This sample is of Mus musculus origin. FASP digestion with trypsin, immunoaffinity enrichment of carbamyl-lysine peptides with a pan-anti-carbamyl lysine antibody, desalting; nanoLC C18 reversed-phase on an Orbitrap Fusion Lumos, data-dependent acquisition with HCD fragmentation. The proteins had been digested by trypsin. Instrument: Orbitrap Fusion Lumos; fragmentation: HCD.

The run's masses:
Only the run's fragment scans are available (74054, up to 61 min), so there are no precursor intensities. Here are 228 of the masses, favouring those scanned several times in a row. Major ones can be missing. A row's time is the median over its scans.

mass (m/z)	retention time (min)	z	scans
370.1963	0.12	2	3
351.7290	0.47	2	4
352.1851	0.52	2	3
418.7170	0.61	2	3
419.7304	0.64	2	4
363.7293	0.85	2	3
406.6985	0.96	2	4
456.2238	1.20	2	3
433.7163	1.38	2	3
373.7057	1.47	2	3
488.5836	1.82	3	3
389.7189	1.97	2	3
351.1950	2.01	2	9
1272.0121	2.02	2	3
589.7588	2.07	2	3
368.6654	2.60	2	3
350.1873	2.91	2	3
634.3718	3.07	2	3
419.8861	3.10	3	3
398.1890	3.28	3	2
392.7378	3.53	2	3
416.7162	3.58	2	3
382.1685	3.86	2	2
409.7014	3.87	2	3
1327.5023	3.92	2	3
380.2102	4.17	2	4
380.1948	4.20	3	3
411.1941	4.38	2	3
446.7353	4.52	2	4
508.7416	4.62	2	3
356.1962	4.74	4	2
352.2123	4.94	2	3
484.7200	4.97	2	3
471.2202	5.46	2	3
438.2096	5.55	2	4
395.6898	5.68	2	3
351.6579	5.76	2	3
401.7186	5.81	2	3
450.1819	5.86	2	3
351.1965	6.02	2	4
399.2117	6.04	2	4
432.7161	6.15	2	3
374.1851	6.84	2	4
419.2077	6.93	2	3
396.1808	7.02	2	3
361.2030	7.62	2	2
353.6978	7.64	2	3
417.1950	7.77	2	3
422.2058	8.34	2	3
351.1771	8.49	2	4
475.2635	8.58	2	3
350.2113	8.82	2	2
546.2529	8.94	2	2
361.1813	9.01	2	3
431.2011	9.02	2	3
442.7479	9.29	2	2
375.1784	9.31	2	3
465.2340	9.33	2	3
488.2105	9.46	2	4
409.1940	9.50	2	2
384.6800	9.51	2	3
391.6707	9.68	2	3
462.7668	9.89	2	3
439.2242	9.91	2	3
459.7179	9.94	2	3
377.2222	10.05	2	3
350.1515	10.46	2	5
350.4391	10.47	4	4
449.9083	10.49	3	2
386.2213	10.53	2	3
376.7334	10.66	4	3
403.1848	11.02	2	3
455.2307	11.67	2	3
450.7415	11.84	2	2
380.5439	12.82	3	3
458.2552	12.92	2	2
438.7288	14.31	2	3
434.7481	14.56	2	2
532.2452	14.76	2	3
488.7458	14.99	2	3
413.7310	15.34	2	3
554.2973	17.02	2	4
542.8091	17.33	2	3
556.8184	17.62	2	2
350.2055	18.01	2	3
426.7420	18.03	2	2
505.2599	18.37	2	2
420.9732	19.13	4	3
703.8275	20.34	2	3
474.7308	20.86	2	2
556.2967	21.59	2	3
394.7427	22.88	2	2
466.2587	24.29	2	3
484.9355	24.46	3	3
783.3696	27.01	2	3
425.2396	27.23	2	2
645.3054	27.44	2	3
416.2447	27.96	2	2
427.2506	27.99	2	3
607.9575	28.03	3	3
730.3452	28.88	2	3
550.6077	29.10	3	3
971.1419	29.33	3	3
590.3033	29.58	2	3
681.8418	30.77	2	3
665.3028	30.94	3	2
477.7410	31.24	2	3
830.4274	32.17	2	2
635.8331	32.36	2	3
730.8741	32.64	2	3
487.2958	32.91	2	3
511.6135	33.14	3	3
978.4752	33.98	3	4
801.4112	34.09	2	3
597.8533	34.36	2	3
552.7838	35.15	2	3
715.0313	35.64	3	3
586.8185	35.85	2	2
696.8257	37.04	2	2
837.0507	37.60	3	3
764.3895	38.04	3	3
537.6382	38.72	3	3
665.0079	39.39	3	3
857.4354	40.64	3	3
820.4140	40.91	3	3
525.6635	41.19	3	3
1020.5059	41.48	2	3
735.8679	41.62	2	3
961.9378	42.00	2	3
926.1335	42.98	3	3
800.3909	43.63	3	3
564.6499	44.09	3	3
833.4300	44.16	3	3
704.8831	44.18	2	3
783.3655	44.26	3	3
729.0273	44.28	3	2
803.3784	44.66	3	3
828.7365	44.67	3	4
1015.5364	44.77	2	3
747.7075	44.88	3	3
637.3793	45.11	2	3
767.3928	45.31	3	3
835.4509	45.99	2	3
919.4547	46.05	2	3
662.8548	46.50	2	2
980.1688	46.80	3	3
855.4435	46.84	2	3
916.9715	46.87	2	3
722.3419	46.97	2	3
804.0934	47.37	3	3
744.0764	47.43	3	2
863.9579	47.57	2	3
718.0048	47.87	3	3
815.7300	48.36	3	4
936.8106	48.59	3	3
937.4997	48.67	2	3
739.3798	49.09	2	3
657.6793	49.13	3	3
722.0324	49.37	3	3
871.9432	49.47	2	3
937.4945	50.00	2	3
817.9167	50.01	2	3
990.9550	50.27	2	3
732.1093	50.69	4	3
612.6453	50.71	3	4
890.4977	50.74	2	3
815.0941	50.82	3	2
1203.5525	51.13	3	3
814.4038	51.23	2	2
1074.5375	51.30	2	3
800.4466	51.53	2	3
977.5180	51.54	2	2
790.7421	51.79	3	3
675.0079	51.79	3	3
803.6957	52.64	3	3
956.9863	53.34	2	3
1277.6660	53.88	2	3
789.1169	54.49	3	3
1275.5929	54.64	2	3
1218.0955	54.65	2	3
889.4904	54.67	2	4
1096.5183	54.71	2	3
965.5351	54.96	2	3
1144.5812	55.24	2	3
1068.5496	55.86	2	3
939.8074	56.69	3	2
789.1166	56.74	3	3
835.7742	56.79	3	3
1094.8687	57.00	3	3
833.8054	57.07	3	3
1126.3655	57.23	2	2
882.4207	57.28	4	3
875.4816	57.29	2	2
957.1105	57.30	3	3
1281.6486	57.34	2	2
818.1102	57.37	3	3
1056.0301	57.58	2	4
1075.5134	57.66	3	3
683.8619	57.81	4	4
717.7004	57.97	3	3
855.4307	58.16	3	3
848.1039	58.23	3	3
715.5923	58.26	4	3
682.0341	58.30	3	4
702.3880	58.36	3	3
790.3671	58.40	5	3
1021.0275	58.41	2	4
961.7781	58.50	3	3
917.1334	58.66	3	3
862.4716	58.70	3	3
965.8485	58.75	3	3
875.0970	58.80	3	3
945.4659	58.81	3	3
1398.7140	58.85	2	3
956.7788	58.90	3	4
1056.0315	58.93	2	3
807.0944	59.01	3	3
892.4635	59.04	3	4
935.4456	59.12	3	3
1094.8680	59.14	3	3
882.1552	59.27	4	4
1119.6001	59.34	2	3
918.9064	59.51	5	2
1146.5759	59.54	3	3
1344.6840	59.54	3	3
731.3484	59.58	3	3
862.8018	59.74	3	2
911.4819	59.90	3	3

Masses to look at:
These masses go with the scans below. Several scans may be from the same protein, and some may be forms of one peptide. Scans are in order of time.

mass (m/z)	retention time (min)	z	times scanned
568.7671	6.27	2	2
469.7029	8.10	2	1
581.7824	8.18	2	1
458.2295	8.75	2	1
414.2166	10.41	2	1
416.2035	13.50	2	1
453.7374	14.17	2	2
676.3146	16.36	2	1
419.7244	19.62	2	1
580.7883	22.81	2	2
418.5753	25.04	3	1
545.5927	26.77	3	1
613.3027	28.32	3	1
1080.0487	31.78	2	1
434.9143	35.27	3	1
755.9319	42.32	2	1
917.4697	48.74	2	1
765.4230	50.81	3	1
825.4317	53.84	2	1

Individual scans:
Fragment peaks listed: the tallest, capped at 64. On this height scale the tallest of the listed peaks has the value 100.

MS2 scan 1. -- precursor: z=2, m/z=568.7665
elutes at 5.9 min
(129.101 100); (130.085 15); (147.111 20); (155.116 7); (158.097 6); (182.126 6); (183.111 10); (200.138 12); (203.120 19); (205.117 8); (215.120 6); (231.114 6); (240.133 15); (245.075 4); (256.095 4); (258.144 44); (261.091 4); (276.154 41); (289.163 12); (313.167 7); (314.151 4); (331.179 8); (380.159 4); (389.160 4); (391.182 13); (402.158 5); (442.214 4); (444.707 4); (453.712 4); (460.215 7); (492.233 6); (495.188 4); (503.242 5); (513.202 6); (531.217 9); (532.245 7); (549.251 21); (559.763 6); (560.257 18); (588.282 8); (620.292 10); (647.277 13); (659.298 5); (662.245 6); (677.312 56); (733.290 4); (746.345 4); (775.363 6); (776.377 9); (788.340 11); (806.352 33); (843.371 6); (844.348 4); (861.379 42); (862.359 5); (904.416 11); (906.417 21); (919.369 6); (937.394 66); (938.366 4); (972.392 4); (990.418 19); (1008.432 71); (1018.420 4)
Peptide call: KAMEGAGTDEK (secure)
What each peak is:
| m/z | ion |
|---|---|
| 129.101 | y1-H2O+ |
| 130.085 | y1-NH3+ |
| 147.111 | y1+ |
| 182.126 | b2-H2O+ |
| 183.111 | b2-NH3+ |
| 200.138 | b2+ |
| 245.075 | internal DE |
| 258.144 | y2-H2O+ |
| 261.091 | internal ME |
| 276.154 | y2+ |
| 313.167 | b3-H2O+ |
| 314.151 | b3-NH3+ |
| 331.179 | b3+ |
| 391.182 | y3+ |
| 442.214 | b4-H2O+ |
| 460.215 | b4+ |
| 492.233 | y4+ |
| 549.251 | y5+ |
| 559.763 | precursor-H2O++ |
| 560.257 | precursor-NH3++ |
| 588.282 | b6+ |
| 620.292 | y6+ |
| 659.298 | y7-H2O+ |
| 677.312 | y7+ |
| 746.345 | b8+ |
| 788.340 | y8-H2O+ |
| 806.352 | y8+ |
| 843.371 | b9-H2O+ |
| 844.348 | b9-NH3+ |
| 861.379 | b9+ |
| 919.369 | y9-H2O+ |
| 937.394 | y9+ |
| 972.392 | b10-H2O+ |
| 990.418 | b10+ |
| 1008.432 | y10+ |
Looks chimeric with: MVEKDQDGGR, 2+, precursor 567.76. Ions: b2+ 231.114, y3+ 289.163, y5+ 532.245, y6+ 647.277, y7+ 775.363, y8+ 904.416

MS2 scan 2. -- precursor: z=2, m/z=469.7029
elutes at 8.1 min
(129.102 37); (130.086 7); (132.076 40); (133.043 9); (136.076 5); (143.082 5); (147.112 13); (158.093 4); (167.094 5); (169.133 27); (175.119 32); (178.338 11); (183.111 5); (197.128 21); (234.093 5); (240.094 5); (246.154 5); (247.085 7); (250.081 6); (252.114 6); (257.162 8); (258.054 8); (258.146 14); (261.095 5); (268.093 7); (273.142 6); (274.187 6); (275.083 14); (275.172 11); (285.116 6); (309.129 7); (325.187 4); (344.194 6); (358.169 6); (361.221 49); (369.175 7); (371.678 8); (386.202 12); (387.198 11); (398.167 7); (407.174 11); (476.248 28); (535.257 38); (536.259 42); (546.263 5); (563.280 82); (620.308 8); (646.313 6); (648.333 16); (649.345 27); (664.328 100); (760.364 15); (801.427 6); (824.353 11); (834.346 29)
Peptide call: NC[Carbamidomethyl]TSDSVR (secure)
What each peak is:
| m/z | ion |
|---|---|
| 133.043 | imm C(cam) |
| 158.093 | y1-NH3+ |
| 175.119 | y1+ |
| 247.085 | a2+ |
| 257.162 | y2-NH3+ |
| 258.054 | b2-NH3+ |
| 273.142 | y5-H2O++ |
| 274.187 | y2+ |
| 275.083 | b2+ |
| 344.194 | y3-NH3+ |
| 361.221 | y3+ |
| 476.248 | y4+ |
| 563.280 | y5+ |
| 646.313 | y6-H2O+ |
| 664.328 | y6+ |
| 824.353 | y7+ |

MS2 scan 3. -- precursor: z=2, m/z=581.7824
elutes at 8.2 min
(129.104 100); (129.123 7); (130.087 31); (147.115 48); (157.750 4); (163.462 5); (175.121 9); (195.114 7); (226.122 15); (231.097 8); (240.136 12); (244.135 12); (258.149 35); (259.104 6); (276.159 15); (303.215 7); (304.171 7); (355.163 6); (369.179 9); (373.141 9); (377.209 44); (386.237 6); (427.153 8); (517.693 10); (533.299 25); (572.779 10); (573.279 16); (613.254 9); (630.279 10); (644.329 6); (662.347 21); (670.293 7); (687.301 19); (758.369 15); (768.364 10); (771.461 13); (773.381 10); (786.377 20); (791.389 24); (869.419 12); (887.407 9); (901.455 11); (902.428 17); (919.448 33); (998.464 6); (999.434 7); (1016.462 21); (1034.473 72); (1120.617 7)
Peptide call: KDQEEGVTEK (secure)
What each peak is:
| m/z | ion |
|---|---|
| 129.104 | y1-H2O+ |
| 130.087 | y1-NH3+ |
| 147.115 | y1+ |
| 226.122 | b2-H2O+ |
| 244.135 | b2+ |
| 258.149 | y2-H2O+ |
| 276.159 | y2+ |
| 355.163 | b3-NH3+ |
| 373.141 | internal DQE |
| 377.209 | y3+ |
| 533.299 | y5+ |
| 572.779 | precursor-H2O++ |
| 573.279 | precursor-NH3++ |
| 613.254 | b5-NH3+ |
| 630.279 | b5+ |
| 644.329 | y6-H2O+ |
| 662.347 | y6+ |
| 687.301 | b6+ |
| 768.364 | b7-H2O+ |
| 773.381 | y7-H2O+ |
| 786.377 | b7+ |
| 791.389 | y7+ |
| 869.419 | b8-H2O+ |
| 887.407 | b8+ |
| 902.428 | y8-NH3+ |
| 919.448 | y8+ |
| 998.464 | b9-H2O+ |
| 999.434 | b9-NH3+ |
| 1016.462 | b9+ |
| 1034.473 | y9+ |

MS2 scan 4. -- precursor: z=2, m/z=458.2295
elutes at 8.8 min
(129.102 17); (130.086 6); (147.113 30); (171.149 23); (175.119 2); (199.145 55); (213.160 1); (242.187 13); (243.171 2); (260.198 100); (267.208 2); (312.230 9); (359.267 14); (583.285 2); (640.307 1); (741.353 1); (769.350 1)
Peptide call: RPDVDGEK (probable)
What each peak is:
| m/z | ion |
|---|---|
| 129.102 | y1-H2O+ |
| 130.086 | y1-NH3+ |
| 147.113 | y1+ |
| 583.285 | b5+ |
| 640.307 | b6+ |
| 741.353 | y7-H2O+ |
| 769.350 | b7+ |

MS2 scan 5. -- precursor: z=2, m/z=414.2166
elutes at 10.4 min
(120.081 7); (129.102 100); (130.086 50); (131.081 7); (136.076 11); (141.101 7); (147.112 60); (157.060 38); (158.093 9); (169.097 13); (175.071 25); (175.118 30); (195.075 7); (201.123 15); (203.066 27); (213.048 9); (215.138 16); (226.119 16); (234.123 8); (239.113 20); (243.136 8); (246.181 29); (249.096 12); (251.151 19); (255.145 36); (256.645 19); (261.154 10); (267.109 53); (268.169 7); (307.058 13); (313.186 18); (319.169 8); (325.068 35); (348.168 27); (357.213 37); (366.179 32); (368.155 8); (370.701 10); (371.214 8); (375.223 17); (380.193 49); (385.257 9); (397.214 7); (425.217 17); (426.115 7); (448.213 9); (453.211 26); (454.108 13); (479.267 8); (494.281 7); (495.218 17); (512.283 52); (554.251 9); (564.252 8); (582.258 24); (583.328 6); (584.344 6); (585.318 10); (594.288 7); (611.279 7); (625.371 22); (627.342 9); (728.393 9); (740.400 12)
Peptide call: SDLHEVK (secure)
What each peak is:
| m/z | ion |
|---|---|
| 129.102 | y1-H2O+ |
| 130.086 | y1-NH3+ |
| 147.112 | y1+ |
| 175.071 | a2+ |
| 203.066 | b2+ |
| 246.181 | y2+ |
| 256.645 | y4++ |
| 313.186 | y5++ |
| 357.213 | y3-H2O+ |
| 366.179 | internal DLH |
| 370.701 | y6++ |
| 375.223 | y3+ |
| 380.193 | internal LHE |
| 425.217 | a4+ |
| 453.211 | b4+ |
| 494.281 | y4-H2O+ |
| 495.218 | internal DLHE |
| 512.283 | y4+ |
| 564.252 | b5-H2O+ |
| 582.258 | b5+ |
| 625.371 | y5+ |
| 740.400 | y6+ |

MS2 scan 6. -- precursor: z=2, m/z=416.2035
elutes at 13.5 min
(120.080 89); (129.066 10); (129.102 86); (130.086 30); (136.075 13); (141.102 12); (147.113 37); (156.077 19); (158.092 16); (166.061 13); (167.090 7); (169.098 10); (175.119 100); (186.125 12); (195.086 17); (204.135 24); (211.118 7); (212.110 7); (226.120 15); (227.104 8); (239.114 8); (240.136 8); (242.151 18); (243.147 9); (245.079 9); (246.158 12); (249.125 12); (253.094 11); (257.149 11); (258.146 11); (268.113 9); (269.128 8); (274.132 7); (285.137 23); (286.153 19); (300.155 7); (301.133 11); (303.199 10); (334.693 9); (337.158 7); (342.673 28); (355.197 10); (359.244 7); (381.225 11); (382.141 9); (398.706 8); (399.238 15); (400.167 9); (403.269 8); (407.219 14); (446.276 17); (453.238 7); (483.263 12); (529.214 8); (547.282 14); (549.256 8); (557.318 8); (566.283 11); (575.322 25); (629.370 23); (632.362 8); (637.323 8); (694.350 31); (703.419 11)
Peptide call: FHDEVGK (secure)
What each peak is:
| m/z | ion |
|---|---|
| 120.080 | imm F |
| 129.102 | y1-H2O+ |
| 130.086 | y1-NH3+ |
| 147.113 | y1+ |
| 186.125 | y2-H2O+ |
| 204.135 | y2+ |
| 285.137 | b2+ |
| 303.199 | y3+ |
| 342.673 | y6++ |
| 382.141 | internal HDE |
| 400.167 | b3+ |
| 529.214 | b4+ |
| 547.282 | y5+ |

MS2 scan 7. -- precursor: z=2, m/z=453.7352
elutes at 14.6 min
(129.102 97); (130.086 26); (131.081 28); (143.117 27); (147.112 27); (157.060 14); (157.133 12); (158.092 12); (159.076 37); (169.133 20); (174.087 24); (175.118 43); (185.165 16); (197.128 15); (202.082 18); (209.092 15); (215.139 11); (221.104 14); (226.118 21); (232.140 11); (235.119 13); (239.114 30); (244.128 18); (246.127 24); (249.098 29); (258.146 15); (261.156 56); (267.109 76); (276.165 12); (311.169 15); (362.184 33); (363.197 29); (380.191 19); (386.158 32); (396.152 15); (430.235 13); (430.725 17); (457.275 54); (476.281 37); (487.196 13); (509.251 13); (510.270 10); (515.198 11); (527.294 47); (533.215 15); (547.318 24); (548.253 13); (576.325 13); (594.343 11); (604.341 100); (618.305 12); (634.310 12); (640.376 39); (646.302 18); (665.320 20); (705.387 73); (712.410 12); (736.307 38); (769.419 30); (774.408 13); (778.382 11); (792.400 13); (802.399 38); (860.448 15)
Peptide call: NSTGALSTR (secure)
What each peak is:
| m/z | ion |
|---|---|
| 158.092 | y1-NH3+ |
| 174.087 | a2+ |
| 175.118 | y1+ |
| 202.082 | b2+ |
| 276.165 | y2+ |
| 363.197 | y3+ |
| 476.281 | y4+ |
| 547.318 | y5+ |
| 604.341 | y6+ |
| 705.387 | y7+ |
| 774.408 | y8-H2O+ |

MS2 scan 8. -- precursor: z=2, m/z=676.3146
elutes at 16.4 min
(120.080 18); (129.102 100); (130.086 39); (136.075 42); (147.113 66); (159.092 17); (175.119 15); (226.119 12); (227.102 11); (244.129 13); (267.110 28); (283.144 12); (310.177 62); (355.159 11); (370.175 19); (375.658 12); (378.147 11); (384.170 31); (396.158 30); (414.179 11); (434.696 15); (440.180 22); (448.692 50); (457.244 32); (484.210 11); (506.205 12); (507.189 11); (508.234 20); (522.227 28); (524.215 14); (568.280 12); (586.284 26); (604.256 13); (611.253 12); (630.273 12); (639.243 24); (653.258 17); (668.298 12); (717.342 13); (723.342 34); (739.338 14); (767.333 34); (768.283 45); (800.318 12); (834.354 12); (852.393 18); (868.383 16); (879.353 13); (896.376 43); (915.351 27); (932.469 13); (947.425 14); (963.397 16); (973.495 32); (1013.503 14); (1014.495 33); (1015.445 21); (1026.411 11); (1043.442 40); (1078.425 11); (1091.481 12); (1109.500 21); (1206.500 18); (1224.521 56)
Peptide call: unknown

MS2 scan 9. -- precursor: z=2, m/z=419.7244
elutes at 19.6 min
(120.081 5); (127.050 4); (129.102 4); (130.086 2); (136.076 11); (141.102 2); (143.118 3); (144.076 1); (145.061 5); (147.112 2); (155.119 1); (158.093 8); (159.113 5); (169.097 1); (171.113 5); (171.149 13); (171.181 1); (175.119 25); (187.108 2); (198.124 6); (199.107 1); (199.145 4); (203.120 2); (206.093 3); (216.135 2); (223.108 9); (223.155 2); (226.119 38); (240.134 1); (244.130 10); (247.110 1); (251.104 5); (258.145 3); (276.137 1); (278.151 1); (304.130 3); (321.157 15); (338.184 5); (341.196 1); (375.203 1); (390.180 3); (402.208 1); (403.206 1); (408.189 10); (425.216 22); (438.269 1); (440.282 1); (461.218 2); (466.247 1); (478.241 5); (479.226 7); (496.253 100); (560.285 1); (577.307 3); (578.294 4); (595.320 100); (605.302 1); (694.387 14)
Peptide call: GSVVASYR (secure)
What each peak is:
| m/z | ion |
|---|---|
| 127.050 | b2-H2O+ |
| 136.076 | imm Y |
| 143.118 | internal VA-CO |
| 145.061 | b2+ |
| 158.093 | y1-NH3+ |
| 159.113 | internal SV-CO |
| 169.097 | internal SV-H2O |
| 171.113 | internal VA |
| 171.149 | internal VV-CO |
| 175.119 | y1+ |
| 187.108 | internal SV |
| 199.145 | internal VV |
| 216.135 | a3+ |
| 223.108 | internal SY-CO |
| 226.119 | b3-H2O+ |
| 240.134 | internal VAS-H2O |
| 244.130 | b3+ |
| 251.104 | internal SY |
| 258.145 | internal VAS |
| 321.157 | y2-NH3+ |
| 338.184 | y2+ |
| 408.189 | y3-NH3+ |
| 425.216 | y3+ |
| 478.241 | y4-H2O+ |
| 479.226 | y4-NH3+ |
| 496.253 | y4+ |
| 577.307 | y5-H2O+ |
| 578.294 | y5-NH3+ |
| 595.320 | y5+ |
| 694.387 | y6+ |

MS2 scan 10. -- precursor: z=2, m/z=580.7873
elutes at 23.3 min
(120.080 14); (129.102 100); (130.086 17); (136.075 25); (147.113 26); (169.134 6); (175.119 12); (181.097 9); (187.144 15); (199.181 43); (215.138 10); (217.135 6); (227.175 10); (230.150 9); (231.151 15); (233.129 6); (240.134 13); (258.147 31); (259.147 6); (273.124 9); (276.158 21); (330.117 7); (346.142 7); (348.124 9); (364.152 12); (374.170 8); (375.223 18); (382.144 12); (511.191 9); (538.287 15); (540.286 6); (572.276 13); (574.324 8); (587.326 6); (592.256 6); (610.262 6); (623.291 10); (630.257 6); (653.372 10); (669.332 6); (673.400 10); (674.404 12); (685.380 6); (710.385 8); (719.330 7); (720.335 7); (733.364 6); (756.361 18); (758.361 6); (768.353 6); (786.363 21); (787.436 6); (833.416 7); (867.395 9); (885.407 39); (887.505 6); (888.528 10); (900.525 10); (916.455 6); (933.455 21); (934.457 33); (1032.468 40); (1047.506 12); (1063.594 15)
Peptide call: KFESMYVEK (secure)
What each peak is:
| m/z | ion |
|---|---|
| 120.080 | imm F |
| 129.102 | y1-H2O+ |
| 130.086 | y1-NH3+ |
| 136.075 | imm Y |
| 147.113 | y1+ |
| 258.147 | y2-H2O+ |
| 259.147 | b2-NH3+ |
| 276.158 | y2+ |
| 346.142 | internal FES-H2O |
| 348.124 | internal ESM |
| 364.152 | internal FES |
| 375.223 | y3+ |
| 382.144 | internal SMY |
| 538.287 | y4+ |
| 572.276 | precursor-NH3++ |
| 623.291 | b5+ |
| 669.332 | y5+ |
| 756.361 | y6+ |
| 768.353 | b6-H2O+ |
| 786.363 | b6+ |
| 867.395 | b7-H2O+ |
| 885.407 | b7+ |
| 1032.468 | y8+ |

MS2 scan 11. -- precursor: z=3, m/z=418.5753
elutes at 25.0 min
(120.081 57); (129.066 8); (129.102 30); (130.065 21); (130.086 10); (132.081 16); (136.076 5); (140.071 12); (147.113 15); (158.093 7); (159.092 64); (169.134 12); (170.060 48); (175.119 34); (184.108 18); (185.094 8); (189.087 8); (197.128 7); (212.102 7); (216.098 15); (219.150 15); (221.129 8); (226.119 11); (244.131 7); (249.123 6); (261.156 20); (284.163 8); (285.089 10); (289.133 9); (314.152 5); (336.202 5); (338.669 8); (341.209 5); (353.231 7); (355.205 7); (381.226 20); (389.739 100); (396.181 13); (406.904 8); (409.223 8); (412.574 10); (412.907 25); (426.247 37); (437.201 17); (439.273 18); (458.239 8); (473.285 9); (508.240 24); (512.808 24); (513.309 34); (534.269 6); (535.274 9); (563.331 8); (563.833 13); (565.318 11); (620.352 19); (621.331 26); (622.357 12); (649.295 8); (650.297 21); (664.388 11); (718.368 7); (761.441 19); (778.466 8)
Peptide call: QTFVPVRPGPR (secure)
What each peak is:
| m/z | ion |
|---|---|
| 120.081 | imm F |
| 158.093 | y1-NH3+ |
| 175.119 | y1+ |
| 212.102 | b2-H2O+ |
| 341.209 | y6++ |
| 353.231 | internal PVR |
| 381.226 | y7-NH3++ |
| 389.739 | y7++ |
| 409.223 | y4-NH3+ |
| 412.574 | precursor-H2O+++ |
| 426.247 | y4+ |
| 439.273 | y8++ |
| 458.239 | b4-H2O+ |
| 512.808 | y9++ |
| 563.331 | y10++ |
| 565.318 | y5-NH3+ |
| 664.388 | y6-NH3+ |
| 761.441 | y7-NH3+ |
| 778.466 | y7+ |

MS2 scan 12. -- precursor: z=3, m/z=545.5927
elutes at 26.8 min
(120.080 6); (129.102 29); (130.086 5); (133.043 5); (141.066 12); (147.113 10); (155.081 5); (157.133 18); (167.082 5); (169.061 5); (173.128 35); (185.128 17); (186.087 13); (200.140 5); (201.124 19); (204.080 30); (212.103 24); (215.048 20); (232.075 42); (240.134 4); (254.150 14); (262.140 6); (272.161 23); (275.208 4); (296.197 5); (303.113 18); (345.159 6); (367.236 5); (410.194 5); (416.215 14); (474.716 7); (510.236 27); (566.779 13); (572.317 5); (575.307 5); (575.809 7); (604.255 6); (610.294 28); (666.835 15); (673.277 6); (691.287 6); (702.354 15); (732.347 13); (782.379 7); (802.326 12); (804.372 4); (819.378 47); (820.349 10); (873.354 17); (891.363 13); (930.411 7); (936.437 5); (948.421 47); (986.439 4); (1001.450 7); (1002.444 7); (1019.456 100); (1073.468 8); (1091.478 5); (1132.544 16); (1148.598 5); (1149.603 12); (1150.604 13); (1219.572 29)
Peptide call: AC[Carbamidomethyl]ALSIAESC[Carbamidomethyl]RPGDK (secure)
What each peak is:
| m/z | ion |
|---|---|
| 129.102 | y1-H2O+ |
| 130.086 | y1-NH3+ |
| 133.043 | imm C(cam) |
| 147.113 | y1+ |
| 155.081 | internal PG |
| 157.133 | internal AL-CO |
| 173.128 | internal LS-CO |
| 185.128 | internal AL |
| 201.124 | internal LS |
| 204.080 | a2+ |
| 232.075 | b2+ |
| 254.150 | internal ALS-H2O |
| 262.140 | y2+ |
| 272.161 | internal ALS |
| 303.113 | b3+ |
| 345.159 | internal C[Carbamidomethyl]AL |
| 410.194 | y7++ |
| 416.215 | y4+ |
| 474.716 | y8++ |
| 510.236 | y9++ |
| 566.779 | y10++ |
| 572.317 | y5+ |
| 610.294 | y11++ |
| 666.835 | y12++ |
| 702.354 | y13++ |
| 732.347 | y6+ |
| 782.379 | y14++ |
| 819.378 | y7+ |
| 930.411 | y8-H2O+ |
| 948.421 | y8+ |
| 1001.450 | y9-H2O+ |
| 1002.444 | y9-NH3+ |
| 1019.456 | y9+ |
| 1132.544 | y10+ |
| 1219.572 | b11+ |

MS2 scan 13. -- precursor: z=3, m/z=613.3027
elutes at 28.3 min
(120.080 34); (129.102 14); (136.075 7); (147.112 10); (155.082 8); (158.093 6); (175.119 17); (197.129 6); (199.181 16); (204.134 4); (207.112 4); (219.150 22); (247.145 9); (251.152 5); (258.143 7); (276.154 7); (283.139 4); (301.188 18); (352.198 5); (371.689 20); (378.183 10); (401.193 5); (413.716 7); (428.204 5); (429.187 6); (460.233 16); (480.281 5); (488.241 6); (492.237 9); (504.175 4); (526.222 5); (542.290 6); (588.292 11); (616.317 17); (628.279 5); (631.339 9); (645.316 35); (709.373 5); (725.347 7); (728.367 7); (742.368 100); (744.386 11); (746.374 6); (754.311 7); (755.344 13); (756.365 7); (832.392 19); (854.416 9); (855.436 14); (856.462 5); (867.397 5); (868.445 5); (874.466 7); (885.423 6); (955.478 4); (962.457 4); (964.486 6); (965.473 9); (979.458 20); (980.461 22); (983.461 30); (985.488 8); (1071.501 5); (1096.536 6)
Peptide call: KTHLC[Carbamidomethyl]DVEIPGQGPMR (probable)
What each peak is:
| m/z | ion |
|---|---|
| 155.082 | internal PG |
| 158.093 | y1-NH3+ |
| 175.119 | y1+ |
| 251.152 | internal HL |
| 283.139 | internal PGQ |
| 352.198 | internal THL |
| 371.689 | y7++ |
| 378.183 | b6++ |
| 460.233 | y4+ |
| 492.237 | b8++ |
| 504.175 | internal C[Carbamidomethyl]DVE |
| 542.290 | y10++ |
| 588.292 | y5+ |
| 628.279 | y6-NH3+ |
| 645.316 | y6+ |
| 725.347 | y7-NH3+ |
| 742.368 | y7+ |
| 755.344 | b6+ |
| 832.392 | b15++ |
| 854.416 | b7+ |
| 855.436 | y8+ |
| 983.461 | b8+ |
| 1096.536 | b9+ |

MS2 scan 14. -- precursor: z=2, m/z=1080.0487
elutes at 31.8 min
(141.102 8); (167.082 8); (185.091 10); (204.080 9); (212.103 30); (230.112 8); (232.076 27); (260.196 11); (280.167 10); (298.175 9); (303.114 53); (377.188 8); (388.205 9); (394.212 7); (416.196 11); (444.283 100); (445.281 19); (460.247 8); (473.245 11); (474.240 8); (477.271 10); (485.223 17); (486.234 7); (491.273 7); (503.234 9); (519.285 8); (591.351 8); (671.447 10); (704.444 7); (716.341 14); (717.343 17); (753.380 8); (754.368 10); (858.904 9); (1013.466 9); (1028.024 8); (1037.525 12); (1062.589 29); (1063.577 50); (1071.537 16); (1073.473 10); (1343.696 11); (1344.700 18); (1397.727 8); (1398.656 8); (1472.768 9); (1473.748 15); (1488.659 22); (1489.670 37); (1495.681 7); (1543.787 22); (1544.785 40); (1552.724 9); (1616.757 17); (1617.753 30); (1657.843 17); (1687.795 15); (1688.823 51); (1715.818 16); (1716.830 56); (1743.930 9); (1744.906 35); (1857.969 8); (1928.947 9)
Against scan 12, this peptide measures about 524.33 Da heavier. Recurring here: that scan's b2+ and b3+. Moved by the same mass: that scan's y1+ to 671.447 (y6+ here), y7+ to 1343.696 (y12+ here), y8+ to 1472.768 (y13+ here), y9+ to 1543.787 (y14+ here).
Peptide call: AC[Carbamidomethyl]ALSIAESC[Carbamidomethyl]RPGDKVPSIK (secure)
What each peak is:
| m/z | ion |
|---|---|
| 204.080 | a2+ |
| 232.076 | b2+ |
| 260.196 | y2+ |
| 280.167 | internal PSI-H2O |
| 298.175 | internal PSI |
| 303.114 | b3+ |
| 388.205 | a4+ |
| 416.196 | b4+ |
| 444.283 | y4+ |
| 485.223 | b5-H2O+ |
| 503.234 | b5+ |
| 671.447 | y6+ |
| 1071.537 | precursor-NH3++ |
| 1343.696 | y12+ |
| 1472.768 | y13+ |
| 1488.659 | b14+ |
| 1489.670 | b14+ isotope |
| 1543.787 | y14+ |
| 1544.785 | y14+ isotope |
| 1616.757 | b15+ |
| 1617.753 | b15+ isotope |
| 1715.818 | b16+ |
| 1743.930 | y16+ |

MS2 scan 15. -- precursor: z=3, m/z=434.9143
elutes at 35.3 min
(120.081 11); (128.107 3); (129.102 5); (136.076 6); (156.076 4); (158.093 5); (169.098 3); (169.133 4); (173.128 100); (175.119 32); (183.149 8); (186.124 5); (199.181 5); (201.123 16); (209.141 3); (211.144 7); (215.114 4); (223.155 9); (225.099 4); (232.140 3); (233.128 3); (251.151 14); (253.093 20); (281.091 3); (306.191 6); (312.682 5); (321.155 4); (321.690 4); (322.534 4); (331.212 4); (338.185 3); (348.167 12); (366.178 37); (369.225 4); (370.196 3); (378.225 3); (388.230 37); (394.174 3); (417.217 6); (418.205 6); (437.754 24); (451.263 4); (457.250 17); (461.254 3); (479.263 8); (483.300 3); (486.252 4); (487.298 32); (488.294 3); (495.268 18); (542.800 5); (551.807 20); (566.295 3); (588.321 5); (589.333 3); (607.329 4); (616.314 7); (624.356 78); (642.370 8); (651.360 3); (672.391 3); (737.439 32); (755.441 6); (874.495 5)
Peptide call: SLLDHLHVGVGR (secure)
What each peak is:
| m/z | ion |
|---|---|
| 158.093 | y1-NH3+ |
| 173.128 | a2+ |
| 175.119 | y1+ |
| 201.123 | b2+ |
| 215.114 | y2-NH3+ |
| 223.155 | internal HL-CO |
| 225.099 | internal DH-CO |
| 232.140 | y2+ |
| 251.151 | internal HL |
| 253.093 | internal DH |
| 312.682 | y6++ |
| 331.212 | y3+ |
| 366.178 | internal LDH |
| 369.225 | y7++ |
| 388.230 | y4+ |
| 437.754 | y8++ |
| 479.263 | internal LLDH |
| 487.298 | y5+ |
| 495.268 | y9++ |
| 542.800 | y10-H2O++ |
| 551.807 | y10++ |
| 566.295 | b5+ |
| 607.329 | y6-NH3+ |
| 624.356 | y6+ |
| 737.439 | y7+ |
| 874.495 | y8+ |

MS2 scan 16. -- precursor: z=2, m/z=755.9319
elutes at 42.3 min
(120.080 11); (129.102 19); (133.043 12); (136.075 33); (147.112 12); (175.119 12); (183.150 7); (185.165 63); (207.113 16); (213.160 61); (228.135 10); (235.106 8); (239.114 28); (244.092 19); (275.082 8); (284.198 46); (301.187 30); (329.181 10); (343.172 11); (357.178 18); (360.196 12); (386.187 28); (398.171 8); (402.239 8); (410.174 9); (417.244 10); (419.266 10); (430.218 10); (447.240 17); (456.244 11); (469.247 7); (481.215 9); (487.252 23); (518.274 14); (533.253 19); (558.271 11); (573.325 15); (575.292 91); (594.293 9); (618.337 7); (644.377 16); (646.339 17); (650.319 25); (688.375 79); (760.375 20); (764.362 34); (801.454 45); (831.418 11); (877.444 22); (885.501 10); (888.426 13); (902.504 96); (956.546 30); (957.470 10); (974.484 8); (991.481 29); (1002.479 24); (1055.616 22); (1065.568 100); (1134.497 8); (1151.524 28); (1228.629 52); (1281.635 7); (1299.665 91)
Peptide call: GDALVVAQLAGVQAAK (probable)
What each peak is:
| m/z | ion |
|---|---|
| 129.102 | y1-H2O+ |
| 147.112 | y1+ |
| 244.092 | b3+ |
| 329.181 | a4+ |
| 357.178 | b4+ |
| 417.244 | y4+ |
| 456.244 | b5+ |
| 573.325 | y6+ |
| 644.377 | y7+ |
| 885.501 | y9+ |
| 956.546 | y10+ |
| 1055.616 | y11+ |
Looks chimeric with: LVAYYTLIGASGQR, 2+, precursor 756.42. Ions: y1+ 175.119, b2+ 213.160, b3+ 284.198, y3+ 360.196, y6+ 575.292, y7+ 688.375, y8+ 801.454, y9+ 902.504, y10+ 1065.568, y11+ 1228.629, y12+ 1299.665

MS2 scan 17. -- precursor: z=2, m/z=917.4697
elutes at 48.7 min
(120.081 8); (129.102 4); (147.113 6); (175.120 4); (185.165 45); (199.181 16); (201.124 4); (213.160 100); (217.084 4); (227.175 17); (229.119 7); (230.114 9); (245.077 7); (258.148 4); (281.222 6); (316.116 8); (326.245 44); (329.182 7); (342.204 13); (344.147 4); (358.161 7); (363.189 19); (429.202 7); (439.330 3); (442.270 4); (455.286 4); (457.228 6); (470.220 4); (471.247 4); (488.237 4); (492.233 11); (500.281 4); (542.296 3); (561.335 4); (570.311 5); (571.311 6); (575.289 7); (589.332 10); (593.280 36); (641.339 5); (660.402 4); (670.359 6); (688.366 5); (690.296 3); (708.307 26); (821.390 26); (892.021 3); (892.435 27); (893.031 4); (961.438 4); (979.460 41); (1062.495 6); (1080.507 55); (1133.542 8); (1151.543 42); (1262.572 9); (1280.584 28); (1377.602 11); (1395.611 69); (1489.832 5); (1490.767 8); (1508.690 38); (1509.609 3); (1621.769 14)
Peptide call: VLLLDEATSALDTESEK (secure)
What each peak is:
| m/z | ion |
|---|---|
| 129.102 | y1-H2O+ |
| 147.113 | y1+ |
| 185.165 | a2+ |
| 199.181 | internal LL-CO |
| 201.124 | internal LD-CO |
| 213.160 | b2+ |
| 217.084 | internal DT |
| 227.175 | internal LL |
| 229.119 | internal LD |
| 245.077 | internal DE |
| 258.148 | y2-H2O+ |
| 316.116 | internal DEA |
| 326.245 | b3+ |
| 342.204 | internal LLD |
| 358.161 | internal LDE |
| 363.189 | y3+ |
| 429.202 | internal LDEA |
| 439.330 | b4+ |
| 455.286 | internal LLLD |
| 471.247 | internal LLDE |
| 492.233 | y4+ |
| 593.280 | y5+ |
| 690.296 | y6-H2O+ |
| 708.307 | y6+ |
| 821.390 | y7+ |
| 892.435 | y8+ |
| 961.438 | y9-H2O+ |
| 979.460 | y9+ |
| 1062.495 | y10-H2O+ |
| 1080.507 | y10+ |
| 1133.542 | y11-H2O+ |
| 1151.543 | y11+ |
| 1262.572 | y12-H2O+ |
| 1280.584 | y12+ |
| 1377.602 | y13-H2O+ |
| 1395.611 | y13+ |
| 1508.690 | y14+ |
| 1621.769 | y15+ |

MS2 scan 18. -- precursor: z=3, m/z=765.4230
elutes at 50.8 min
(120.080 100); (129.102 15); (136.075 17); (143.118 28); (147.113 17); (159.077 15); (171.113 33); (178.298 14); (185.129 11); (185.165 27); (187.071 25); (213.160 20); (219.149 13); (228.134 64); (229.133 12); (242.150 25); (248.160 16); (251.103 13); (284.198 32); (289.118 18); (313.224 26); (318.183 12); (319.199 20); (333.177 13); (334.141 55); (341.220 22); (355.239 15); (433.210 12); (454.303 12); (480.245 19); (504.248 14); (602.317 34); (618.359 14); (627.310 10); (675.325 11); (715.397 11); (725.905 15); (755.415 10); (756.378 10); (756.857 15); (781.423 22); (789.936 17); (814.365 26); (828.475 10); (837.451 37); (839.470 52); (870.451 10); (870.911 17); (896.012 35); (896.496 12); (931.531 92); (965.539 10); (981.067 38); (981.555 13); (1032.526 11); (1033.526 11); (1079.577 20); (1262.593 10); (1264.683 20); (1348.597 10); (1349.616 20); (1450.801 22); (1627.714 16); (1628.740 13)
Peptide call: DAFVAIVQSVK[Carbamidomethyl]NKPLFFADK (favoured)
What each peak is:
| m/z | ion |
|---|---|
| 120.080 | imm F |
| 129.102 | y1-H2O+ |
| 143.118 | internal VA-CO |
| 147.113 | y1+ |
| 159.077 | a2+ |
| 171.113 | internal VA |
| 185.129 | internal AI |
| 185.165 | internal IV-CO |
| 187.071 | b2+ |
| 213.160 | internal IV |
| 228.134 | internal VQ |
| 284.198 | internal VAI |
| 318.183 | internal AFV |
| 333.177 | y3+ |
| 334.141 | b3+ |
| 341.220 | internal IVQ |
| 433.210 | b4+ |
| 480.245 | y4+ |
| 504.248 | b5+ |
| 627.310 | y5+ |
| 725.905 | y12++ |
| 781.423 | y13-NH3++ |
| 789.936 | y13++ |
| 837.451 | y7+ |
| 839.470 | y14++ |
| 896.012 | y15++ |
| 931.531 | y16++ |
| 965.539 | y8+ |
| 981.067 | y17++ |
| 981.555 | b17++ |
| 1079.577 | y9+ |
| 1450.801 | y12+ |

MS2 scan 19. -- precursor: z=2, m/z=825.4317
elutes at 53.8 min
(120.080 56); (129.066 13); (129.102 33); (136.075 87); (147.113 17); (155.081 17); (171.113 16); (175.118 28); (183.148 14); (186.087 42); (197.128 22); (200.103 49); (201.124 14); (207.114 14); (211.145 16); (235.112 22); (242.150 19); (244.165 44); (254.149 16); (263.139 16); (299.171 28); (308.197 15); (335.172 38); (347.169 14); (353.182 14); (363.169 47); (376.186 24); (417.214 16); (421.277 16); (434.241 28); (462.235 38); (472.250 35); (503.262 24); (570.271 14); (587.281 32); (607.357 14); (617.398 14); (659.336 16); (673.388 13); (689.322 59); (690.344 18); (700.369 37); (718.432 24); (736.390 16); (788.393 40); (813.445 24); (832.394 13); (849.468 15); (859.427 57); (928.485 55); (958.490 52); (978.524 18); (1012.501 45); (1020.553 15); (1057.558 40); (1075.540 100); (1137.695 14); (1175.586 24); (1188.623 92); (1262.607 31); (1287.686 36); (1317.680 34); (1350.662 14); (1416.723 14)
Peptide call: GAAYVIFDIIDNNPK (secure)
What each peak is:
| m/z | ion |
|---|---|
| 120.080 | imm F |
| 129.066 | b2+ |
| 129.102 | y1-H2O+ |
| 136.075 | imm Y |
| 147.113 | y1+ |
| 200.103 | b3+ |
| 244.165 | y2+ |
| 263.139 | internal YV |
| 335.172 | a4+ |
| 363.169 | b4+ |
| 376.186 | internal IFD |
| 434.241 | a5+ |
| 462.235 | b5+ |
| 472.250 | y4+ |
| 587.281 | y5+ |
| 700.369 | y6+ |
| 813.445 | y7+ |
| 928.485 | y8+ |
| 1075.540 | y9+ |
| 1188.623 | y10+ |
| 1287.686 | y11+ |

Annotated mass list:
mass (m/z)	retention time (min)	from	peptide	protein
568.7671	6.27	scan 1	KAMEGAGTDEK	Anxa6
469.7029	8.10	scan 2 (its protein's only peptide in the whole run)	NC[Carbamidomethyl]TSDSVR	Ptk2 (rests on one peptide)
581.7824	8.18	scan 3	KDQEEGVTEK	Slc39a14
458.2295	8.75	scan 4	RPDVDGEK	Mrps28
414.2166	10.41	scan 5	SDLHEVK	Rhot1
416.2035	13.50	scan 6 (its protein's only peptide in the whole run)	FHDEVGK	Gga1 (rests on one peptide)
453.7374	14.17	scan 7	NSTGALSTR	Abcb4
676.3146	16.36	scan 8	not assigned	-
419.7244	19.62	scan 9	GSVVASYR	Nit1
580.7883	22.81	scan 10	KFESMYVEK	Abcb4
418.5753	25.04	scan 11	QTFVPVRPGPR	Tgm1
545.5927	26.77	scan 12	AC[Carbamidomethyl]ALSIAESC[Carbamidomethyl]RPGDK	Sdha
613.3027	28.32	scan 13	KTHLC[Carbamidomethyl]DVEIPGQGPMR	Nit1
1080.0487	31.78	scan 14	AC[Carbamidomethyl]ALSIAESC[Carbamidomethyl]RPGDKVPSIK	Sdha
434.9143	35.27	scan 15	SLLDHLHVGVGR	Slc39a14
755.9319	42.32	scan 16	GDALVVAQLAGVQAAK	Mocs1
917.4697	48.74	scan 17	VLLLDEATSALDTESEK	Abcb4
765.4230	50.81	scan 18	DAFVAIVQSVK[Carbamidomethyl]NKPLFFADK (uncertain)	Anxa6, if the peptide is right
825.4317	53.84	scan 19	GAAYVIFDIIDNNPK	Abcb4

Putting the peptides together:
- Scans 3 and 15: 2 peptides of Metal cation symporter ZIP14 (Slc39a14, Q75N73). These scans cover residues 62-73 and 264-273 of its 489 residues.
- Scans 7, 10, 17 and 19: 4 peptides of Phosphatidylcholine translocator ABCB4 (Abcb4, P21440). These scans cover residues 359-373, 805-813, 911-919 and 1192-1208 of its 1276 residues.
- Scans 9 and 13: 2 peptides of Deaminated glutathione amidase (Nit1, Q8VDK1). These scans cover residues 149-172 of its 323 residues.
- Scans 12 and 14: 2 peptides of Succinate dehydrogenase [ubiquinone] flavoprotein subunit, mitochondrial (Sdha, Q8K2B3). These scans cover residues 466-485 of its 664 residues.